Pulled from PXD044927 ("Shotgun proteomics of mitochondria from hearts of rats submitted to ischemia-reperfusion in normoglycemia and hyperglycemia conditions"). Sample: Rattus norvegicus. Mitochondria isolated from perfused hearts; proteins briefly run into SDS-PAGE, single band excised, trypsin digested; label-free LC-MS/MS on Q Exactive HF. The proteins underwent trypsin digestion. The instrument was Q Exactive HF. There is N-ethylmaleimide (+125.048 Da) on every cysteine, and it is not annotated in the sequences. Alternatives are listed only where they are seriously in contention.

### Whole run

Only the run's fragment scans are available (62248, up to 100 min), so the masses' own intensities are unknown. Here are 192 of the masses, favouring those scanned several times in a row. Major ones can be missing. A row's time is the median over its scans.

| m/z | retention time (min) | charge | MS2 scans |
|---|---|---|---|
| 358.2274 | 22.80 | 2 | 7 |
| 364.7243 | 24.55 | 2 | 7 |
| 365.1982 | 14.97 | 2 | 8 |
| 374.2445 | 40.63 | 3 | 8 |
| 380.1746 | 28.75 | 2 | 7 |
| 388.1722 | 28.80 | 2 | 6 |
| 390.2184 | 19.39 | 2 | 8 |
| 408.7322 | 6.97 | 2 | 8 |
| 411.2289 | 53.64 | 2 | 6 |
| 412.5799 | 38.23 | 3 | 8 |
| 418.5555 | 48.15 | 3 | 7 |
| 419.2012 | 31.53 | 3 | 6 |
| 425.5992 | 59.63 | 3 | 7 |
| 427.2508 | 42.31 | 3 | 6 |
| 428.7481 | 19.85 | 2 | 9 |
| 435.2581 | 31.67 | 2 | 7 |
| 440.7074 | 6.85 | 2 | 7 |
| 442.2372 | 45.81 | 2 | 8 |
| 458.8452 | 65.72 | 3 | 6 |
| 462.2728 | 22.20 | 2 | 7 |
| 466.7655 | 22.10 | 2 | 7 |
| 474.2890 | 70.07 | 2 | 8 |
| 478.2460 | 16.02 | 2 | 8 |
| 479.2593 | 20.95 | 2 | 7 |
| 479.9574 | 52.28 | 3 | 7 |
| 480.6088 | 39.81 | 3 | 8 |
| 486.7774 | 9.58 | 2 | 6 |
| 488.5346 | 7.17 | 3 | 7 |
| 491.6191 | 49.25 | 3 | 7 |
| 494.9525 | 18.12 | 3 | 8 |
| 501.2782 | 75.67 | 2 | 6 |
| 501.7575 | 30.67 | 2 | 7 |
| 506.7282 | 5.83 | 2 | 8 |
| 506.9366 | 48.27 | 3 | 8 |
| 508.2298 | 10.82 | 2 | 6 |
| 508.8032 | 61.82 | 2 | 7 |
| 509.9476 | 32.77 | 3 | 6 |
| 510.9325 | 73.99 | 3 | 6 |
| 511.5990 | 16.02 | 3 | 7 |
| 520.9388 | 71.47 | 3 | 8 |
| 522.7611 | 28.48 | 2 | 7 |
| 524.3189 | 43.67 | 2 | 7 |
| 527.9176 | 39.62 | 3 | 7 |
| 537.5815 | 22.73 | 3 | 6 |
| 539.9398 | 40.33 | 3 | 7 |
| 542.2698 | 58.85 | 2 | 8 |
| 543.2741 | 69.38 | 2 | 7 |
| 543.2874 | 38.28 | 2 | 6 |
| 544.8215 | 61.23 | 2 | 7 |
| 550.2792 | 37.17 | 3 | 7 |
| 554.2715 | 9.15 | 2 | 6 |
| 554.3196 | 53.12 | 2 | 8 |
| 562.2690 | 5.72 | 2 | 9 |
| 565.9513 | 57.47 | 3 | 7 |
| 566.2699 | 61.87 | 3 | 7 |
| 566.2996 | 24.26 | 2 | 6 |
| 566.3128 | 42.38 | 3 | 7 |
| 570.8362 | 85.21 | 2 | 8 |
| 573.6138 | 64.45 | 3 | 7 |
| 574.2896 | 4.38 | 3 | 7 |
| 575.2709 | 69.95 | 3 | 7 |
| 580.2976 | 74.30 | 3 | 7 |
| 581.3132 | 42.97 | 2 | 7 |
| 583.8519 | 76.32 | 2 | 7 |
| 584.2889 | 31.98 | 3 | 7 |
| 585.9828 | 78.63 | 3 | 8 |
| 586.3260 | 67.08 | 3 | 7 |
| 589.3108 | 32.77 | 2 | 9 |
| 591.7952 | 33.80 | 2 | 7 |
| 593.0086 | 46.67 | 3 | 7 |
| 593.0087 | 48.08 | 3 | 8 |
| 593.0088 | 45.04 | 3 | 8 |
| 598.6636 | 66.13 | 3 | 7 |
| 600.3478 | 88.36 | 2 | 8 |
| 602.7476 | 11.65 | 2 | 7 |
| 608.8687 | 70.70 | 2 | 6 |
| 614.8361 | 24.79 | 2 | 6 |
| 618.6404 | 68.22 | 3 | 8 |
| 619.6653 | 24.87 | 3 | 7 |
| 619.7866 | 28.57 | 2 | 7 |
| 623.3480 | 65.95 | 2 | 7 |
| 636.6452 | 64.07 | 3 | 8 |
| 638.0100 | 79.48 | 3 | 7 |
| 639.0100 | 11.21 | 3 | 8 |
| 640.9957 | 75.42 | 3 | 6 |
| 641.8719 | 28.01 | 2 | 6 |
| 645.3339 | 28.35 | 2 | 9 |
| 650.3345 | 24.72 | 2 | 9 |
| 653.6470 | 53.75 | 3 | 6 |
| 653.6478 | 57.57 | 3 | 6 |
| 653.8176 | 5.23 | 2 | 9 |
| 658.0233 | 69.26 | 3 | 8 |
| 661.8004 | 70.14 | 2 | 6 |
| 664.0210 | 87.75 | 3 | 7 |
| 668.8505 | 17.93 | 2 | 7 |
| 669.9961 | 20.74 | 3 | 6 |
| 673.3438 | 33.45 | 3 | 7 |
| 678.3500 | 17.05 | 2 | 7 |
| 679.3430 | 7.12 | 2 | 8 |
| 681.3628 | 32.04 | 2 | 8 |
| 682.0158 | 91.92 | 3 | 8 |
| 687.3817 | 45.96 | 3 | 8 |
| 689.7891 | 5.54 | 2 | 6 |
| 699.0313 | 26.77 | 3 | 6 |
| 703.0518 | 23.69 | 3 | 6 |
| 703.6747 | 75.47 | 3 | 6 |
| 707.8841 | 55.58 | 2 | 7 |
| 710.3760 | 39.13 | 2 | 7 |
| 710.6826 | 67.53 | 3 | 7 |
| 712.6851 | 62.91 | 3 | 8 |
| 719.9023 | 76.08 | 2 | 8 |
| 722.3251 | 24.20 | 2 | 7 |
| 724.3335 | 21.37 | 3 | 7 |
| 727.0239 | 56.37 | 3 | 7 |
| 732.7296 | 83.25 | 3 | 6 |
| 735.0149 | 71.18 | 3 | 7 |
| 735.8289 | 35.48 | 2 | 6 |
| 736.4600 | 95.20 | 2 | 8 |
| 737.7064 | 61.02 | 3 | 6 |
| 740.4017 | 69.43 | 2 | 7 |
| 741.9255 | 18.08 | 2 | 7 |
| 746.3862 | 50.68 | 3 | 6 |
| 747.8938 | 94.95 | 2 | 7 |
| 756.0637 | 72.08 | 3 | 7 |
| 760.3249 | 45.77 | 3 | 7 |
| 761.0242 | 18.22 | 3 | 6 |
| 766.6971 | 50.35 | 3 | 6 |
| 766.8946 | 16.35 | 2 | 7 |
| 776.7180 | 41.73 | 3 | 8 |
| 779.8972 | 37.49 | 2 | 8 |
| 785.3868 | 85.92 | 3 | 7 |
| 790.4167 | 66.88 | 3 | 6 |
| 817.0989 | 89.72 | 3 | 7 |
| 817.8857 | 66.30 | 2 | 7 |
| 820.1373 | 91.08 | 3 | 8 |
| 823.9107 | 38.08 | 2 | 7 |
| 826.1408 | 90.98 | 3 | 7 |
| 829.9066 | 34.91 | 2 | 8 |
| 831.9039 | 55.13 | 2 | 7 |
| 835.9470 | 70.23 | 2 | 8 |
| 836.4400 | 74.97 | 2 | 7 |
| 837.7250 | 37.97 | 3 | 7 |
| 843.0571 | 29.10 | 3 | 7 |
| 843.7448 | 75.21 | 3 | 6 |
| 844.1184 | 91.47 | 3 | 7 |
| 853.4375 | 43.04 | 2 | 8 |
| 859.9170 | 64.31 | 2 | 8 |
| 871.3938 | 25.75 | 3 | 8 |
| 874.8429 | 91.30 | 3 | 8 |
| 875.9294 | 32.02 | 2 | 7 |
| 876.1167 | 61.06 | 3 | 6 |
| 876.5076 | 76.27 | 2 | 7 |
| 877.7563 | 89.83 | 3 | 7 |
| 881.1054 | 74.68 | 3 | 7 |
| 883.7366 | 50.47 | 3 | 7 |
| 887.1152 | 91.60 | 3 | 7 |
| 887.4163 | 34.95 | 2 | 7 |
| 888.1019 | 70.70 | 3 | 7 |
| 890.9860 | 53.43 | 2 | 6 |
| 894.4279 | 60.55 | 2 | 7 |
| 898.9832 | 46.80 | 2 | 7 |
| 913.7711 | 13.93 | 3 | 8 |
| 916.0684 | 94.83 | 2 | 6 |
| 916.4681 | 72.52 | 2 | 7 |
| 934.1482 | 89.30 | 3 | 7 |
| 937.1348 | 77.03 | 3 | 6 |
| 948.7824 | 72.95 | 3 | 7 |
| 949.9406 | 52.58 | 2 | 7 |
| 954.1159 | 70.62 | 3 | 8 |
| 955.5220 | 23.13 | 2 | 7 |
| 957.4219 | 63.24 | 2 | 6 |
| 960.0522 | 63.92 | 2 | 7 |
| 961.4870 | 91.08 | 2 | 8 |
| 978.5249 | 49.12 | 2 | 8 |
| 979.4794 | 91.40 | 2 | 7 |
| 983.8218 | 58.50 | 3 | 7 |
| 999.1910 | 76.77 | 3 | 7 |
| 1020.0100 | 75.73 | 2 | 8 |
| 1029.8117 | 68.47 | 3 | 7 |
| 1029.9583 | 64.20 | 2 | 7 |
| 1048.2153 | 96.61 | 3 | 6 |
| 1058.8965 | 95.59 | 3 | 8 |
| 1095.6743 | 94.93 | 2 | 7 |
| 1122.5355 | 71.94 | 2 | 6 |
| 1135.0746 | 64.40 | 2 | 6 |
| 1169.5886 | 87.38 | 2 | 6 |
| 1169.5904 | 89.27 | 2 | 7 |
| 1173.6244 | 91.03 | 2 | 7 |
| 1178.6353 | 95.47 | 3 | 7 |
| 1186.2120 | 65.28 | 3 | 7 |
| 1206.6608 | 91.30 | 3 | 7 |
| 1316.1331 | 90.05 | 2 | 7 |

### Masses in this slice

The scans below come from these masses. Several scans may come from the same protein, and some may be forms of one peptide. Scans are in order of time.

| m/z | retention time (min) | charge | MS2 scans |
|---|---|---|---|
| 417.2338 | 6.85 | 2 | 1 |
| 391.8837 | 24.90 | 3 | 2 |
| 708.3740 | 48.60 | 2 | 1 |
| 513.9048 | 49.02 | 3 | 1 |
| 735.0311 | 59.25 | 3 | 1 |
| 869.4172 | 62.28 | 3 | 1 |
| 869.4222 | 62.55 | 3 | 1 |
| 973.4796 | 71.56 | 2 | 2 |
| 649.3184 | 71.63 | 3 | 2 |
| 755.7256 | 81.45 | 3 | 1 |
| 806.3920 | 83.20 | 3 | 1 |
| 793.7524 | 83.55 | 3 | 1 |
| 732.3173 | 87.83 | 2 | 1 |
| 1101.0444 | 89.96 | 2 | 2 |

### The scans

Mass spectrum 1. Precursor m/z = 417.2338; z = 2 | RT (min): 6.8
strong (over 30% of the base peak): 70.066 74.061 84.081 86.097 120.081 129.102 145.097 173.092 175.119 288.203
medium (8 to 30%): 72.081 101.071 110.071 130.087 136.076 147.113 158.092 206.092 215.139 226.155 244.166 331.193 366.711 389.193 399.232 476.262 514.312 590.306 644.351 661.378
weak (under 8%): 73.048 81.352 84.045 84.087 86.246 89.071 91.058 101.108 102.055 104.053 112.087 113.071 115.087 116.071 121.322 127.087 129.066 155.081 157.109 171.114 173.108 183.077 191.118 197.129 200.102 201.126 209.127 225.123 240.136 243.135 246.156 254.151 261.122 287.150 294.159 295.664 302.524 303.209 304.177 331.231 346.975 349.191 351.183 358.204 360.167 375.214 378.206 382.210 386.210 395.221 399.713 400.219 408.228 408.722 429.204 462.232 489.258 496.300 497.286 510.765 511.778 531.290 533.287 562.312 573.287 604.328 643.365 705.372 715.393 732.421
Explained peaks: 147.113 y1 +K | 244.166 y2 +P | 358.204 y3 +N | 514.312 y4 +R | 661.378 y5 +F | 331.193 y5²⁺ | 732.421 y6 +A | 366.711 y6²⁺ | 173.092 b2 +TA | 476.262 b4 +FR | 590.306 b5 +N | 129.102 y1-H2O | 130.087 y1-NH3 | 226.155 y2-H2O | 496.300 y4-H2O | 497.286 y4-NH3 | 644.351 y5-NH3 | 715.393 y6-NH3 | 155.081 b2-H2O | 74.061 a1 | 145.097 a2 | 562.312 a5 | 408.228 precursor-H2O²⁺ | 408.722 precursor-NH3²⁺ | 304.177 int(FR) | 375.214 int(AFR) | 489.258 int(AFRN) | 70.066 immonium P | 84.081 immonium K-NH3 | 101.108 immonium K | 112.087 immonium R-NH3 | 120.081 immonium F
Possible peptides:
* TAFRNPK (confidence 99%)
Source protein: Glycogen debranching enzyme (Agl, A6HVA9)

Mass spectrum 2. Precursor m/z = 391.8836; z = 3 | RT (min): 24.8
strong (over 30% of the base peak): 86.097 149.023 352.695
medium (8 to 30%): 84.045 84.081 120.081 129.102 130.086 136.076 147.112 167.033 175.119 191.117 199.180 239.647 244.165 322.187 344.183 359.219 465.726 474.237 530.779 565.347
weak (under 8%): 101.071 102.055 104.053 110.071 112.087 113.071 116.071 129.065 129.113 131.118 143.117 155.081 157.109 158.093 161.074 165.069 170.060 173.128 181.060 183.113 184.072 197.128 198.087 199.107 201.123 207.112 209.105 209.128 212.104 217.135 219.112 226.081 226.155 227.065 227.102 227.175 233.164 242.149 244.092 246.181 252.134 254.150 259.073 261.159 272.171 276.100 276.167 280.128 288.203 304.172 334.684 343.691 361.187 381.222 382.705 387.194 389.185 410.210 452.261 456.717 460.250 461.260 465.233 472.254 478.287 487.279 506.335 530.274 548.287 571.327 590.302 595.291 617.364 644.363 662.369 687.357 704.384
Explained peaks: 175.119 y1 +R | 478.287 y3 +FR | 239.647 y3²⁺ | 304.172 y4²⁺ +E | 704.384 y5 +P | 352.695 y5²⁺ | 410.210 y6²⁺ +D | 474.237 y7²⁺ +Q | 530.779 y8²⁺ +I | 227.175 b2 +II | 157.109 y1-H2O | 158.093 y1-NH3 | 461.260 y3-NH3 | 590.302 y4-NH3 | 687.357 y5-NH3 | 343.691 y5-H2O²⁺ | 344.183 y5-NH3²⁺ | 465.233 y7-H2O²⁺ | 465.726 y7-NH3²⁺ | 199.180 a2 | 199.107 int(PE-CO) | 227.102 int(PE) | 242.149 int(IQ) | 244.092 int(QD) | 530.274 int(PEFR) | 84.045 immonium E-H2O | 86.097 immonium L/I | 101.071 immonium Q | 102.055 immonium E | 112.087 immonium R-NH3 | 120.081 immonium F | 129.113 immonium R
Possible peptides:
* IIQDPEFRR (confidence 99%)
Source protein: Glycogen debranching enzyme (Agl, A6HVA9)

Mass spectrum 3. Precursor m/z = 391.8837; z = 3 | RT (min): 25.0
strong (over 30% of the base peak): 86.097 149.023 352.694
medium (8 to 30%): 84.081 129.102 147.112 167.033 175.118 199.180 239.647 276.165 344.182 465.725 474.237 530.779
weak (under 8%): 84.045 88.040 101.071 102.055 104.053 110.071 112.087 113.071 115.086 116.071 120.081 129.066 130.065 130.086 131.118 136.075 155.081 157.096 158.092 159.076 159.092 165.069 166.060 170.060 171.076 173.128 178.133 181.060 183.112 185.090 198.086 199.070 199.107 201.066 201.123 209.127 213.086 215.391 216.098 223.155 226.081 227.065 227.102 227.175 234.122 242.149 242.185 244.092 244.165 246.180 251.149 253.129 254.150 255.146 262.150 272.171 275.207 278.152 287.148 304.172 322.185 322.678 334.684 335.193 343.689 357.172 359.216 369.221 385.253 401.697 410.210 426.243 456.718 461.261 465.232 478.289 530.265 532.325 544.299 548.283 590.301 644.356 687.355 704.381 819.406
The same precursor as scan 2 and at about the same time. The peaks in common include scan 2's y3, y3²⁺, y4²⁺, y5, y5²⁺, y6²⁺, y7²⁺ and y8²⁺.
Explained peaks: 175.118 y1 +R | 478.289 y3 +FR | 239.647 y3²⁺ | 304.172 y4²⁺ +E | 704.381 y5 +P | 352.694 y5²⁺ | 819.406 y6 +D | 410.210 y6²⁺ | 474.237 y7²⁺ +Q | 530.779 y8²⁺ +I | 227.175 b2 +II | 158.092 y1-NH3 | 461.261 y3-NH3 | 590.301 y4-NH3 | 687.355 y5-NH3 | 343.689 y5-H2O²⁺ | 344.182 y5-NH3²⁺ | 401.697 y6-NH3²⁺ | 465.232 y7-H2O²⁺ | 465.725 y7-NH3²⁺ | 199.180 a2 | 185.090 int(DP-CO) | 199.107 int(PE-CO) | 213.086 int(DP) | 216.098 int(QD-CO) | 227.102 int(PE) | 242.149 int(IQ) | 244.092 int(QD) | 84.045 immonium E-H2O | 86.097 immonium L/I | 88.040 immonium D | 101.071 immonium Q | 102.055 immonium E | 112.087 immonium R-NH3 | 120.081 immonium F
Possible peptides:
* IIQDPEFRR (confidence 99%)
Source protein: Glycogen debranching enzyme (Agl, A6HVA9)

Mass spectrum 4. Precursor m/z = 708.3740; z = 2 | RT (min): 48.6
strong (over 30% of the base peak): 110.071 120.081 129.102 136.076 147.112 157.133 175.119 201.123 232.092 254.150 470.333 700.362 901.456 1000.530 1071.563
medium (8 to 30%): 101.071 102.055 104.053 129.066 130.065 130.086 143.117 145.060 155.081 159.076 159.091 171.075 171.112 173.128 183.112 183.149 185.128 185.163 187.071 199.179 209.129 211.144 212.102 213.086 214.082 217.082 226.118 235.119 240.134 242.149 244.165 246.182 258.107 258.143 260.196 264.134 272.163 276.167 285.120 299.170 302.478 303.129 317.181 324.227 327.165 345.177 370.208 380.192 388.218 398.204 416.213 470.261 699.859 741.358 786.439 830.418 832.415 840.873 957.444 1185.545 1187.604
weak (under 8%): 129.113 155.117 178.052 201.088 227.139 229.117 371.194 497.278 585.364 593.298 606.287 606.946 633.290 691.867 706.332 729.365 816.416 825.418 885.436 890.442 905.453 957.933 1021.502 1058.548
Explained peaks: 147.112 y1 +K | 260.196 y2 +L | 470.333 y4 +PI | 585.364 y5 +D | 786.439 y7 +NS | 901.456 y8 +D | 1000.530 y9 +V | 1071.563 y10 +A | 145.060 b2 +SG | 232.092 b3 +S | 345.177 b4 +L | 416.213 b5 +A | 129.102 y1-H2O | 130.086 y1-NH3 | 214.082 b3-H2O | 327.165 b4-H2O | 398.204 b5-H2O | 317.181 a4 | 388.218 a5 | 699.859 precursor-NH3²⁺ | 240.134 int(GSL-H2O) | 258.143 int(GSL) | 324.227 int(PIL)
Possible peptides:
* SGSLAVDNSDPILK (confidence 99%)
Source protein: Glycogen debranching enzyme (Agl, A6HVA9)

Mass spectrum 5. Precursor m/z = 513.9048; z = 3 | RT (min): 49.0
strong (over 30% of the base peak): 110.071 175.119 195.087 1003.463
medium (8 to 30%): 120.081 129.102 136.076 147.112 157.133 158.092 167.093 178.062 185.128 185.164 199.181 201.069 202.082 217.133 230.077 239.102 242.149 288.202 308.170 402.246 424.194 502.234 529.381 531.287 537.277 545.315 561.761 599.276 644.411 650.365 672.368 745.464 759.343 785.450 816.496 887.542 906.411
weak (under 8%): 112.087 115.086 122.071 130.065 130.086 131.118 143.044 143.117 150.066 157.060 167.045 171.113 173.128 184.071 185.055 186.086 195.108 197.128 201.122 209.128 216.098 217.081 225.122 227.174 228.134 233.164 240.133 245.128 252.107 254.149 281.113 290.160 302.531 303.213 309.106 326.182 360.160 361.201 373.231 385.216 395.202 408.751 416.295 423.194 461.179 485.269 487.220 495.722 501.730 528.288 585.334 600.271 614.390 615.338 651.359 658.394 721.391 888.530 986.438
Explained peaks: 175.119 y1 +R | 288.202 y2 +L | 402.246 y3 +N | 531.287 y4 +E | 759.343 y5 +C | 906.411 y6 +F | 1003.463 y7 +P | 502.234 y7²⁺ | 599.276 y9²⁺ +GH | 230.077 b2 +ND | 158.092 y1-NH3 | 385.216 y3-NH3 | 986.438 y7-NH3 | 561.761 y8-H2O²⁺ | 202.082 a2 | 308.170 int(LGH) | 110.071 immonium H | 112.087 immonium R-NH3 | 120.081 immonium F
Possible peptides:
* NDLGHPFCENLR (confidence 99%)
Source protein: Glycogen debranching enzyme (Agl, A6HVA9)
Further peaks fit a co-eluting peptide: HNTALLAATDLLKR, charge 3, m/z 512.97; its peaks: 252.107 b2 | 303.213 y2 | 416.295 y3 | 424.194 b4 | 529.381 y4 | 537.277 b5 | 644.411 y5 | 650.365 b6 | 816.496 y7

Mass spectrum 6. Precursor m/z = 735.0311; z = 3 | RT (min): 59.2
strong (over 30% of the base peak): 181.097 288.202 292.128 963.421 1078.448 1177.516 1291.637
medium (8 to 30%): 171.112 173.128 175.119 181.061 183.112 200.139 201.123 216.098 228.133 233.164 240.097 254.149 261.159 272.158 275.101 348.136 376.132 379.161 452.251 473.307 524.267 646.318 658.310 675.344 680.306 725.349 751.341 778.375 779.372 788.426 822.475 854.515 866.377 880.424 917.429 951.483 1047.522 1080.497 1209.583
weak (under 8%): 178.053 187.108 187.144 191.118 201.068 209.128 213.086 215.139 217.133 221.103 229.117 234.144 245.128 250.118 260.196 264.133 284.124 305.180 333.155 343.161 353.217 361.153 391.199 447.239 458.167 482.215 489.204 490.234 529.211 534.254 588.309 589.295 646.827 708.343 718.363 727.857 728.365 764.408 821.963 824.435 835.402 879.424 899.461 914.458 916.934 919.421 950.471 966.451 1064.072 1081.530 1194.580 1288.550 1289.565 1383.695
Explained peaks: 764.408 y6 | 950.471 y8 +GE | 1047.522 y9 +P | 524.267 y9²⁺ | 1194.580 y10 +F | 1291.637 y11 +P | 646.318 y11²⁺ | 727.857 y12²⁺ +Y | 835.402 y14²⁺ +TN | 916.934 y15²⁺ +Y | 966.451 y16²⁺ +V | 171.112 b2 +AV | 272.158 b3 +T | 589.295 y10-NH3²⁺ | 254.149 b3-H2O | 353.217 b4-H2O | 728.365 y12²⁺ isotope | 917.429 y15²⁺ isotope
Possible peptides:
* AVTVYTNYPFPGEAFNREK (confidence 99%)
Source protein: Glycogen debranching enzyme (Agl, A6HVA9)
Further peaks fit a co-eluting peptide: YQVDPDACFSAK, charge 2, m/z 734.82; its peaks: 292.128 b2 | 305.180 y3 | 391.199 b3 | 452.251 y4 | 680.306 y5 | 751.341 y6 | 866.377 y7 | 963.421 y8 | 1078.448 y9 | 1177.516 y10

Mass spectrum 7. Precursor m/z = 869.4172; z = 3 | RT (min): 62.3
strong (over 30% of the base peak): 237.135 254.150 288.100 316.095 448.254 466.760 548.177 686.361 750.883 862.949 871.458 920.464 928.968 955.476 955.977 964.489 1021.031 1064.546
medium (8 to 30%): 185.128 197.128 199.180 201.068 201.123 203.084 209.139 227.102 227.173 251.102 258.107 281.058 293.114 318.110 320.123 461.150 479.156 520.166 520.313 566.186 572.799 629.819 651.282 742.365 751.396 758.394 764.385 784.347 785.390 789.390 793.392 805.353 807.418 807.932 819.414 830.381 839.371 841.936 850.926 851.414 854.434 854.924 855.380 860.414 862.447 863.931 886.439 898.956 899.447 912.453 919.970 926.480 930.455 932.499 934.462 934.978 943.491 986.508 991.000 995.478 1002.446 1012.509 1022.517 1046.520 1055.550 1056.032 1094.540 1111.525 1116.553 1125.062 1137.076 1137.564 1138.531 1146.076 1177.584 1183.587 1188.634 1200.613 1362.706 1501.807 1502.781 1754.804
Explained peaks: 932.499 y7 | 466.760 y7²⁺ | 572.799 y9²⁺ +PD | 629.819 y10²⁺ +N | 686.361 y11²⁺ +L | 750.883 y12²⁺ +E | 807.418 y13²⁺ +L | 871.458 y14²⁺ +Q | 928.968 y15²⁺ +D | 964.489 y16²⁺ +A | 1021.031 y17²⁺ +L | 1064.546 y18²⁺ +S | 1146.076 y19²⁺ +Y | 764.385 y19³⁺ | 316.095 b2 +SC | 479.156 b3 +Y | 566.186 b4 +S | 1138.531 b19²⁺ | 742.365 y12-NH3²⁺ | 862.447 y14-H2O²⁺ | 862.949 y14-NH3²⁺ | 919.970 y15-H2O²⁺ | 920.464 y15-NH3²⁺ | 955.476 y16-H2O²⁺ | 955.977 y16-NH3²⁺ | 1012.509 y17-NH3²⁺ | 1055.550 y18-H2O²⁺ | 1056.032 y18-NH3²⁺ | 1137.076 y19-H2O²⁺ | 1137.564 y19-NH3²⁺ | 461.150 b3-H2O | 548.177 b4-H2O | 288.100 a2 | 185.128 int(LA) | 201.123 int(SL) | 251.102 int(YS)
Possible peptides:
* SCYSLADQLELNPDFSRPNRR (confidence 99%)
Source protein: Glycogen debranching enzyme (Agl, A6HVA9)

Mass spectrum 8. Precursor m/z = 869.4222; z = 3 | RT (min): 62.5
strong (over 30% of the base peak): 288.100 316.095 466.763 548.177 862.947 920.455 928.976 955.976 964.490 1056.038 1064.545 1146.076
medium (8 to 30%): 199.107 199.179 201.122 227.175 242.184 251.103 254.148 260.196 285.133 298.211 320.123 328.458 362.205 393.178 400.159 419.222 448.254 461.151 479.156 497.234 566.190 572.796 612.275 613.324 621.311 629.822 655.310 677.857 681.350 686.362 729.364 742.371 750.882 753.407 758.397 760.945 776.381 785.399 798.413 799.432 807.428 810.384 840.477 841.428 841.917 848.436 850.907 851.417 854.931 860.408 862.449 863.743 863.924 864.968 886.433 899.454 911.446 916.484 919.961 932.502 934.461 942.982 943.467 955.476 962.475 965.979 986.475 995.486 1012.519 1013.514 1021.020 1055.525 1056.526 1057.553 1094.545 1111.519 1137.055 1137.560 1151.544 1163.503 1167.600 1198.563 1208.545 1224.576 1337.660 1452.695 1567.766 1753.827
The same precursor as scan 7 and at about the same time. The peaks in common include scan 7's y11²⁺, y12²⁺, y13²⁺, y15²⁺, y16²⁺, y17²⁺, y18²⁺ and y19²⁺.
Explained peaks: 932.502 y7 | 466.763 y7²⁺ | 572.796 y9²⁺ +PD | 629.822 y10²⁺ +N | 686.362 y11²⁺ +L | 750.882 y12²⁺ +E | 807.428 y13²⁺ +L | 928.976 y15²⁺ +DQ | 964.490 y16²⁺ +A | 1021.020 y17²⁺ +L | 1064.545 y18²⁺ +S | 1146.076 y19²⁺ +Y | 316.095 b2 +SC | 479.156 b3 +Y | 566.190 b4 +S | 621.311 y10-NH3²⁺ | 677.857 y11-NH3²⁺ | 742.371 y12-NH3²⁺ | 798.413 y13-H2O²⁺ | 862.449 y14-H2O²⁺ | 862.947 y14-NH3²⁺ | 919.961 y15-H2O²⁺ | 920.455 y15-NH3²⁺ | 955.476 y16-H2O²⁺ | 955.976 y16-NH3²⁺ | 1012.519 y17-NH3²⁺ | 1055.525 y18-H2O²⁺ | 1056.038 y18-NH3²⁺ | 1137.055 y19-H2O²⁺ | 1137.560 y19-NH3²⁺ | 461.151 b3-H2O | 548.177 b4-H2O | 288.100 a2 | 863.743 precursor-NH3³⁺ | 201.122 int(SL) | 251.103 int(YS)
Possible peptides:
* SCYSLADQLELNPDFSRPNRR (confidence 99%)
Source protein: Glycogen debranching enzyme (Agl, A6HVA9)

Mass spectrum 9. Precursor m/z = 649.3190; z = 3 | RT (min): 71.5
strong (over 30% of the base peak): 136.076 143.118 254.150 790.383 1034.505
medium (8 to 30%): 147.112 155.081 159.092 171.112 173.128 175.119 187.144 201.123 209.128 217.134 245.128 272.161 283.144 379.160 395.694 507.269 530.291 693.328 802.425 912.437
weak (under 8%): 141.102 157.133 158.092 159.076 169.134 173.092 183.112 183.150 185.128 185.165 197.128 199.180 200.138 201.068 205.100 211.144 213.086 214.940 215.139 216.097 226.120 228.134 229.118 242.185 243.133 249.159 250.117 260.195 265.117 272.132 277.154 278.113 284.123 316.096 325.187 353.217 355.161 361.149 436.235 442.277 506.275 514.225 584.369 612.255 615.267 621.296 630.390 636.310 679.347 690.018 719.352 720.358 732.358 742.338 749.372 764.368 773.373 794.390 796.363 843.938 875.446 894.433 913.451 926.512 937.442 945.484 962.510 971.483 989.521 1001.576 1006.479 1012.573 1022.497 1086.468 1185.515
Compared with scan 6, this peptide measures about 257.14 Da lighter. Recurring here: scan 6's b2 and b3. Moved by the same mass, divided by the ion's charge: scan 6's y6 to 507.269 (y4 here), y8 to 693.328 (y6 here), y9 to 790.383 (y7 here), y9²⁺ to 395.694 (y7²⁺ here), y10 to 937.442 (y8 here).
Explained peaks: 175.119 y1 +R | 436.235 y3 +FN | 507.269 y4 +A | 636.310 y5 +E | 693.328 y6 +G | 790.383 y7 +P | 395.694 y7²⁺ | 937.442 y8 +F | 1034.505 y9 +P | 171.112 b2 +AV | 272.161 b3 +T | 749.372 b7 | 912.437 b8 +Y | 158.092 y1-NH3 | 272.132 y2-NH3 | 254.150 b3-H2O | 353.217 b4-H2O | 732.358 b7-NH3 | 894.433 b8-H2O | 143.118 a2 | 155.081 int(PG) | 173.128 int(VT-CO) | 183.112 int(VT-H2O) | 201.123 int(VT) | 216.097 int(TN) | 217.134 int(PF-CO) | 245.128 int(PF) | 250.117 int(NY-CO) | 265.117 int(YT) | 278.113 int(NY) | 284.123 int(PGE) | 355.161 int(PGEA) | 361.149 int(YTN-H2O) | 379.160 int(YTN) | 136.076 immonium Y
Possible peptides:
* AVTVYTNYPFPGEAFNR (confidence 99%)
Source protein: Glycogen debranching enzyme (Agl, A6HVA9)

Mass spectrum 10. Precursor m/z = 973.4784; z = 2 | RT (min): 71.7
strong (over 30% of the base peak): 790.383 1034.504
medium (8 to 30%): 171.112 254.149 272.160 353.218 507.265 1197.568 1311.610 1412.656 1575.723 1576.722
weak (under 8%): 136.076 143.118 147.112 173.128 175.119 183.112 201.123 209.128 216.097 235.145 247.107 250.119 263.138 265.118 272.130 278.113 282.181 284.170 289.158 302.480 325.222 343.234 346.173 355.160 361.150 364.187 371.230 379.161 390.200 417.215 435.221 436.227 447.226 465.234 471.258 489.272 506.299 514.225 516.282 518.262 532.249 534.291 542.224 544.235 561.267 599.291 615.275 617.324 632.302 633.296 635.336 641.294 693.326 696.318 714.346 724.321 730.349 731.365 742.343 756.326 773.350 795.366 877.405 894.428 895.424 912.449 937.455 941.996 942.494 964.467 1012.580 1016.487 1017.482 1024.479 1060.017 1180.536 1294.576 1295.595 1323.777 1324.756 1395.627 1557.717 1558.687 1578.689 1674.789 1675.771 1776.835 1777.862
Same neutral mass as scan 9, at another charge and at about the same time. Recurring here: that scan's b8, y1, y3, y4, y6, y7, y8 and y9.
Explained peaks: 175.119 y1 +R | 289.158 y2 +N | 436.227 y3 +F | 507.265 y4 +A | 693.326 y6 +GE | 790.383 y7 +P | 937.455 y8 +F | 1034.504 y9 +P | 1197.568 y10 +Y | 599.291 y10²⁺ | 1311.610 y11 +N | 1412.656 y12 +T | 1575.723 y13 +Y | 1674.789 y14 +V | 171.112 b2 +AV | 272.160 b3 +T | 371.230 b4 +V | 534.291 b5 +Y | 635.336 b6 +T | 912.449 b8 +NY | 773.350 y7-NH3 | 1016.487 y9-H2O | 1017.482 y9-NH3 | 1180.536 y10-NH3 | 1294.576 y11-NH3 | 1395.627 y12-NH3 | 1557.717 y13-H2O | 1558.687 y13-NH3 | 254.149 b3-H2O | 353.218 b4-H2O | 516.282 b5-H2O | 617.324 b6-H2O | 731.365 b7-H2O | 894.428 b8-H2O | 895.424 b8-NH3 | 143.118 a2 | 343.234 a4 | 506.299 a5 | 964.467 precursor-H2O²⁺ | 173.128 int(VT-CO) | 183.112 int(VT-H2O) | 201.123 int(VT) | 216.097 int(TN) | 235.145 int(VY-CO) | 247.107 int(YT-H2O) | 250.119 int(NY-CO) | 263.138 int(VY) | 265.118 int(YT) | 278.113 int(NY) | 346.173 int(TVY-H2O) | 355.160 int(PGEA) | 361.150 int(YTN-H2O) | 364.187 int(TVY) | 379.161 int(YTN) | 465.234 int(TVYT) | 542.224 int(YTNY) | 136.076 immonium Y | 1576.722 y13 isotope
Possible peptides:
* AVTVYTNYPFPGEAFNR (confidence 99%)
Source protein: Glycogen debranching enzyme (Agl, A6HVA9)

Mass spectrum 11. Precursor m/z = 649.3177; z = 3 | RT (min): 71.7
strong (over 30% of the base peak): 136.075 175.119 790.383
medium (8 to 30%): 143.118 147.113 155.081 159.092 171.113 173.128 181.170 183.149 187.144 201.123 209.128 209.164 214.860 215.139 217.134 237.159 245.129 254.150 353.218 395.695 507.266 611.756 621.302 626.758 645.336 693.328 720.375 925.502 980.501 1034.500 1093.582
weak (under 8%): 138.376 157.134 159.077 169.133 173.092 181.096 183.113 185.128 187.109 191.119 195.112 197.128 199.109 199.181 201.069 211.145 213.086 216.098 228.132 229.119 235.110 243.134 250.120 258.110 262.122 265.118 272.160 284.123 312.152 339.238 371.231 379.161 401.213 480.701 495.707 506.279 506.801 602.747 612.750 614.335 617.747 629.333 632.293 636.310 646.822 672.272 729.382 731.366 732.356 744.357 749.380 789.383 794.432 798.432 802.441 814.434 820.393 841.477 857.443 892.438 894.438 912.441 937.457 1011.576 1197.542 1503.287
The same precursor as scan 9 and at about the same time. The peaks in common include that scan's y1, y4, y5, y6, y7, y7²⁺, y8 and y9.
Explained peaks: 175.119 y1 +R | 507.266 y4 +AFN | 636.310 y5 +E | 693.328 y6 +G | 790.383 y7 +P | 395.695 y7²⁺ | 937.457 y8 +F | 1034.500 y9 +P | 171.113 b2 +AV | 272.160 b3 +T | 371.231 b4 +V | 749.380 b7 +YTN | 912.441 b8 +Y | 254.150 b3-H2O | 353.218 b4-H2O | 731.366 b7-H2O | 732.356 b7-NH3 | 894.438 b8-H2O | 143.118 a2 | 155.081 int(PG) | 173.128 int(VT-CO) | 183.113 int(VT-H2O) | 201.123 int(VT) | 216.098 int(TN) | 217.134 int(PF-CO) | 245.129 int(PF) | 258.110 int(GEA) | 265.118 int(YT) | 284.123 int(PGE) | 379.161 int(YTN) | 136.075 immonium Y
Possible peptides:
* AVTVYTNYPFPGEAFNR (confidence 99%)
Source protein: Glycogen debranching enzyme (Agl, A6HVA9)

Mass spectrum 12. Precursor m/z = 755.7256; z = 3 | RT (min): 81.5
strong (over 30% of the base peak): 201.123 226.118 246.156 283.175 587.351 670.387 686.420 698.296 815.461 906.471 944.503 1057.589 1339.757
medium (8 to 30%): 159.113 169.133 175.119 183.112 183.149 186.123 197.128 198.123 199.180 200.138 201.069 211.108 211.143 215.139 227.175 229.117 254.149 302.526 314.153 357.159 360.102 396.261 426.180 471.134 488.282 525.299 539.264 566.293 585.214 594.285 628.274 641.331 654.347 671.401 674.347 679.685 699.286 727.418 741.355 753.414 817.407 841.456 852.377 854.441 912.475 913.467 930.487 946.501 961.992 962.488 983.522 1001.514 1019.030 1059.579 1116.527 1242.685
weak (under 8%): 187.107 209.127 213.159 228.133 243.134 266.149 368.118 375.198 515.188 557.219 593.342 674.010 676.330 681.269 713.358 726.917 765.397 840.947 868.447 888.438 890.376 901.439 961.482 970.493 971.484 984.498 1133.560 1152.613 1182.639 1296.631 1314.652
Explained peaks: 175.119 y1 +R | 246.156 y2 +A | 375.198 y3 +E | 488.282 y4 +L | 587.351 y5 +V | 686.420 y6 +V | 815.461 y7 +E | 944.503 y8 +E | 1057.589 y9 +I | 593.342 y10²⁺ +K | 1339.757 y12 +PG | 670.387 y12²⁺ | 726.917 y13²⁺ +I | 840.947 y14²⁺ +C | 906.471 y15²⁺ +M | 970.493 y16²⁺ +Q | 1019.030 y17²⁺ +P | 679.685 y17³⁺ | 229.117 b2 +EV | 961.992 y16-NH3²⁺ | 211.108 b2-H2O | 1001.514 b17-H2O²⁺ | 201.123 a2 | 169.133 int(VP-CO) | 183.149 int(IP-CO) | 186.123 int(GK) | 197.128 int(VP) | 198.123 int(PQ-CO) | 211.143 int(IP) | 213.159 int(VL) | 215.139 int(IE-CO) | 226.118 int(PQ) | 243.134 int(IE) | 283.175 int(PGK) | 357.159 int(PQM) | 360.102 int(MC) | 396.261 int(IPGK) | 525.299 int(PGKIE) | 585.214 int(PQMC) | 654.347 int(PGKIEE) | 698.296 int(PQMCI) | 727.418 y13²⁺ isotope | 841.456 y14²⁺ isotope | 962.488 y16-NH3²⁺ isotope
Possible peptides:
* EVPQMCIPGKIEEVVLEAR (confidence 99%)
Source protein: Glycogen debranching enzyme (Agl, A6HVA9)

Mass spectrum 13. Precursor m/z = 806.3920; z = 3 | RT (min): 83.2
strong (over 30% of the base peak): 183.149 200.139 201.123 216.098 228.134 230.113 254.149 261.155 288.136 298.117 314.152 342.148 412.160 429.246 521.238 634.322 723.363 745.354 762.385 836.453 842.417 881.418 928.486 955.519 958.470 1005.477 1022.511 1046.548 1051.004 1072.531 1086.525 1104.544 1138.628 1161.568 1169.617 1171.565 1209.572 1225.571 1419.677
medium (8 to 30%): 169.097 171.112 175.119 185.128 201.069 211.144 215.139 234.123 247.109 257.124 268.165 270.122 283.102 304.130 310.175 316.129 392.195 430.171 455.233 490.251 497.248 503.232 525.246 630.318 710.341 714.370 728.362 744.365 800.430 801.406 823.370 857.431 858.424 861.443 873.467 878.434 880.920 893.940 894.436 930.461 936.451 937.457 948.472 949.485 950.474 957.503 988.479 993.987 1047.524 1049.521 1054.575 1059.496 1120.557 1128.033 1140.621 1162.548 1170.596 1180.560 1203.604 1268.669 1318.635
Explained peaks: 728.362 y7 | 842.417 y8 +N | 1005.477 y9 +Y | 503.232 y9²⁺ | 1104.544 y10 +V | 1203.604 y11 +V | 1318.635 y12 +D | 1419.677 y13 +T | 710.341 y13²⁺ | 880.920 y15²⁺ +CI | 937.457 y16²⁺ +L | 993.987 y17²⁺ +I | 1051.004 y18²⁺ +N | 316.129 b2 +EW | 430.171 b3 +N | 1086.525 y10-H2O | 298.117 b2-H2O | 412.160 b3-H2O | 525.246 b4-H2O | 288.136 a2 | 257.124 int(AAN) | 455.233 int(ILC) | 881.418 y15²⁺ isotope
Possible peptides:
* EWNILCITDVVYNHTAANSK with an M+1 precursor (confidence 99%)
Source protein: Glycogen debranching enzyme (Agl, A6HVA9)

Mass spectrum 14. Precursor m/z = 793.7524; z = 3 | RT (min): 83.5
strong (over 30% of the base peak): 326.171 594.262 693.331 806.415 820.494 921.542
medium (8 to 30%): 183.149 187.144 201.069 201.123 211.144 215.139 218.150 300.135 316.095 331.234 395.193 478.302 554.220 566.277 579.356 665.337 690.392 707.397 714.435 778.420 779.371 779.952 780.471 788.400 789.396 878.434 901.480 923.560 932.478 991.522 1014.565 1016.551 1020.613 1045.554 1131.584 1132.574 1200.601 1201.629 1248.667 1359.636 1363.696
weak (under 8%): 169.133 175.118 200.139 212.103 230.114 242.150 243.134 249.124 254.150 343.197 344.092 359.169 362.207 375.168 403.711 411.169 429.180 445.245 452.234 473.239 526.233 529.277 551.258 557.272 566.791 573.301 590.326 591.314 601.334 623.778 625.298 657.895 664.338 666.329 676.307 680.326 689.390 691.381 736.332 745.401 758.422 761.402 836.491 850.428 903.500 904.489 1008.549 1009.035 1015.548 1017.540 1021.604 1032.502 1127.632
Explained peaks: 218.150 y2 +AK | 331.234 y3 +L | 478.302 y4 +F | 579.356 y5 +T | 820.494 y7 +LQ | 921.542 y8 +T | 1020.613 y9 +V | 1248.667 y10 +C | 1363.696 y11 +D | 594.262 b6 | 693.331 b7 +V | 806.415 b8 +L | 403.711 b8²⁺ | 452.234 b9²⁺ +P | 1016.551 b10 +L | 1131.584 b11 +D | 1359.636 b12 +C | 680.326 b12²⁺ | 201.123 y2-NH3 | 689.390 y6-H2O | 778.420 y13-H2O²⁺ | 676.307 b7-NH3 | 788.400 b8-H2O | 789.396 b8-NH3 | 395.193 b8-NH3²⁺ | 200.139 a3 | 665.337 a7 | 183.149 int(LP-CO) | 187.144 int(TL-CO) | 211.144 int(LP) | 212.103 int(QT-H2O) | 215.139 int(TL) | 230.114 int(QT) | 242.150 int(LQ) | 249.124 int(TF) | 316.095 int(DC-CO) | 326.171 int(PLD) | 343.197 int(TLQ) | 344.092 int(DC) | 362.207 int(TFL) | 411.169 int(CVT-H2O) | 429.180 int(CVT)
Possible peptides:
* VGADNHVLPLDCVTLQTFLAK (confidence 99%)
Source protein: Glycogen debranching enzyme (Agl, A6HVA9)

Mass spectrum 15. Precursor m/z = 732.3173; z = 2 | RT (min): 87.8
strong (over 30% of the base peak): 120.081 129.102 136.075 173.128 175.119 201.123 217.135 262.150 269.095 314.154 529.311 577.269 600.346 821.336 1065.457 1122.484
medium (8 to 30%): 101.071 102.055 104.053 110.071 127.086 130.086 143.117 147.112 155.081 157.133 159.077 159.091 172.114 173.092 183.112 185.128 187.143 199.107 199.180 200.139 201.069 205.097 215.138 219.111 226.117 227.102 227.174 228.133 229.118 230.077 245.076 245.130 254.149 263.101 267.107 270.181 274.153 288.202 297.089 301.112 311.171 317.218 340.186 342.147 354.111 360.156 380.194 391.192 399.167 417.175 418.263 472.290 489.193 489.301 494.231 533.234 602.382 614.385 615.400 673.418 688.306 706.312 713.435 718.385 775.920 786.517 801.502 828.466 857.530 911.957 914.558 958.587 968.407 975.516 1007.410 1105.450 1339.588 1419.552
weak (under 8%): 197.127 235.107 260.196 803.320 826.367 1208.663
Explained peaks: 175.119 y1 +R | 262.150 y2 +S | 391.192 y3 +E | 577.269 y4 +W | 706.312 y5 +E | 821.336 y6 +D | 968.407 y7 +F | 1065.457 y8 +P | 533.234 y8²⁺ | 1122.484 y9 +G | 342.147 b2 +CL | 399.167 b3 +G | 688.306 y5-H2O | 803.320 y6-H2O | 1105.450 y9-NH3 | 201.069 a1 | 314.154 a2 | 360.156 int(PFD) | 417.175 int(GPFD) | 489.193 int(PFDE) | 102.055 immonium E | 120.081 immonium F | 159.091 immonium W
Possible peptides:
* CLGPFDEWESR (confidence 99%)
Source protein: Glycogen debranching enzyme (Agl, A6HVA9)
Further peaks fit a co-eluting peptide: EHINLGCDVDFDIAGPSIR, charge 3, m/z 732.68; its peaks: 267.107 b2 | 288.202 y2 | 380.194 b3 | 494.231 b4 | 529.311 y5 | 600.346 y6 | 975.516 y9

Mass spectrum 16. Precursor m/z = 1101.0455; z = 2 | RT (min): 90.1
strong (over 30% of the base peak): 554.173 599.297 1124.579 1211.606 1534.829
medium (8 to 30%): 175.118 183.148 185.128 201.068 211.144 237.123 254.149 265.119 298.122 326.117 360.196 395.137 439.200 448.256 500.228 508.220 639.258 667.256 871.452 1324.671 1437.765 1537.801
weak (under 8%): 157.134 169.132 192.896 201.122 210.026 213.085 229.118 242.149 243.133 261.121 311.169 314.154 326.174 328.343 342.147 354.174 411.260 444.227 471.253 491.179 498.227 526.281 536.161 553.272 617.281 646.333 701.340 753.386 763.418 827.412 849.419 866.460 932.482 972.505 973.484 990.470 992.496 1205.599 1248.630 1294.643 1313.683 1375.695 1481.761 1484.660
Explained peaks: 175.118 y1 +R | 500.228 y3 +PC | 599.297 y4 +V | 827.412 y6 +LD | 1124.579 y9 +PSL | 1211.606 y10 +S | 1437.765 y12 +LL | 1534.829 y13 +P | 326.117 b2 +CP | 554.173 b3 +C | 667.256 b4 +L | 990.470 b7 +PLL | 536.161 b3-H2O | 201.068 a1 | 298.122 a2 | 639.258 a4 | 183.148 int(LP-CO) | 201.122 int(LS) | 211.144 int(LP) | 229.118 int(LD) | 314.154 int(CL-CO) | 342.147 int(CL) | 411.260 int(PLLS) | 439.200 int(PCL)
Possible peptides:
* CPCLPLLSPSLLDVPCR (confidence 99%)
Source protein: Glycogen debranching enzyme (Agl, A6HVA9)

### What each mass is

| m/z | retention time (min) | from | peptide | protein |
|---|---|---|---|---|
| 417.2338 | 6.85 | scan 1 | TAFRNPK | Agl |
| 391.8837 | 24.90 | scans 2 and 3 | IIQDPEFRR | Agl |
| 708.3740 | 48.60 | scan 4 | SGSLAVDNSDPILK | Agl |
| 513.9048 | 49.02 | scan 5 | NDLGHPFCENLR | Agl |
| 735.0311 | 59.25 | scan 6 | AVTVYTNYPFPGEAFNREK | Agl |
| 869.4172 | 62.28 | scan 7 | SCYSLADQLELNPDFSRPNRR | Agl |
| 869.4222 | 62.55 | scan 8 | SCYSLADQLELNPDFSRPNRR | Agl |
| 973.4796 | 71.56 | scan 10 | AVTVYTNYPFPGEAFNR | Agl |
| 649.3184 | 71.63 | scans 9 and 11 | AVTVYTNYPFPGEAFNR | Agl |
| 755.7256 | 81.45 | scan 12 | EVPQMCIPGKIEEVVLEAR | Agl |
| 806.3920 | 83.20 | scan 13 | EWNILCITDVVYNHTAANSK with an M+1 precursor | Agl |
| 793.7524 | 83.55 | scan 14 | VGADNHVLPLDCVTLQTFLAK | Agl |
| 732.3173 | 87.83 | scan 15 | CLGPFDEWESR | Agl |
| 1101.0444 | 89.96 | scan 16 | CPCLPLLSPSLLDVPCR | Agl |

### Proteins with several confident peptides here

- Scans 1, 2, 3, 4, 5, 6, 7, 8, 9, 10, 11, 12, 13, 14, 15 and 16: 12 peptides of Glycogen debranching enzyme (Agl, A6HVA9). These scans cover residues 43-61, 115-146, 171-191, 207-226, 335-343, 749-755, 762-780, 876-889, 950-961 and 1053-1069 of its 1532 residues.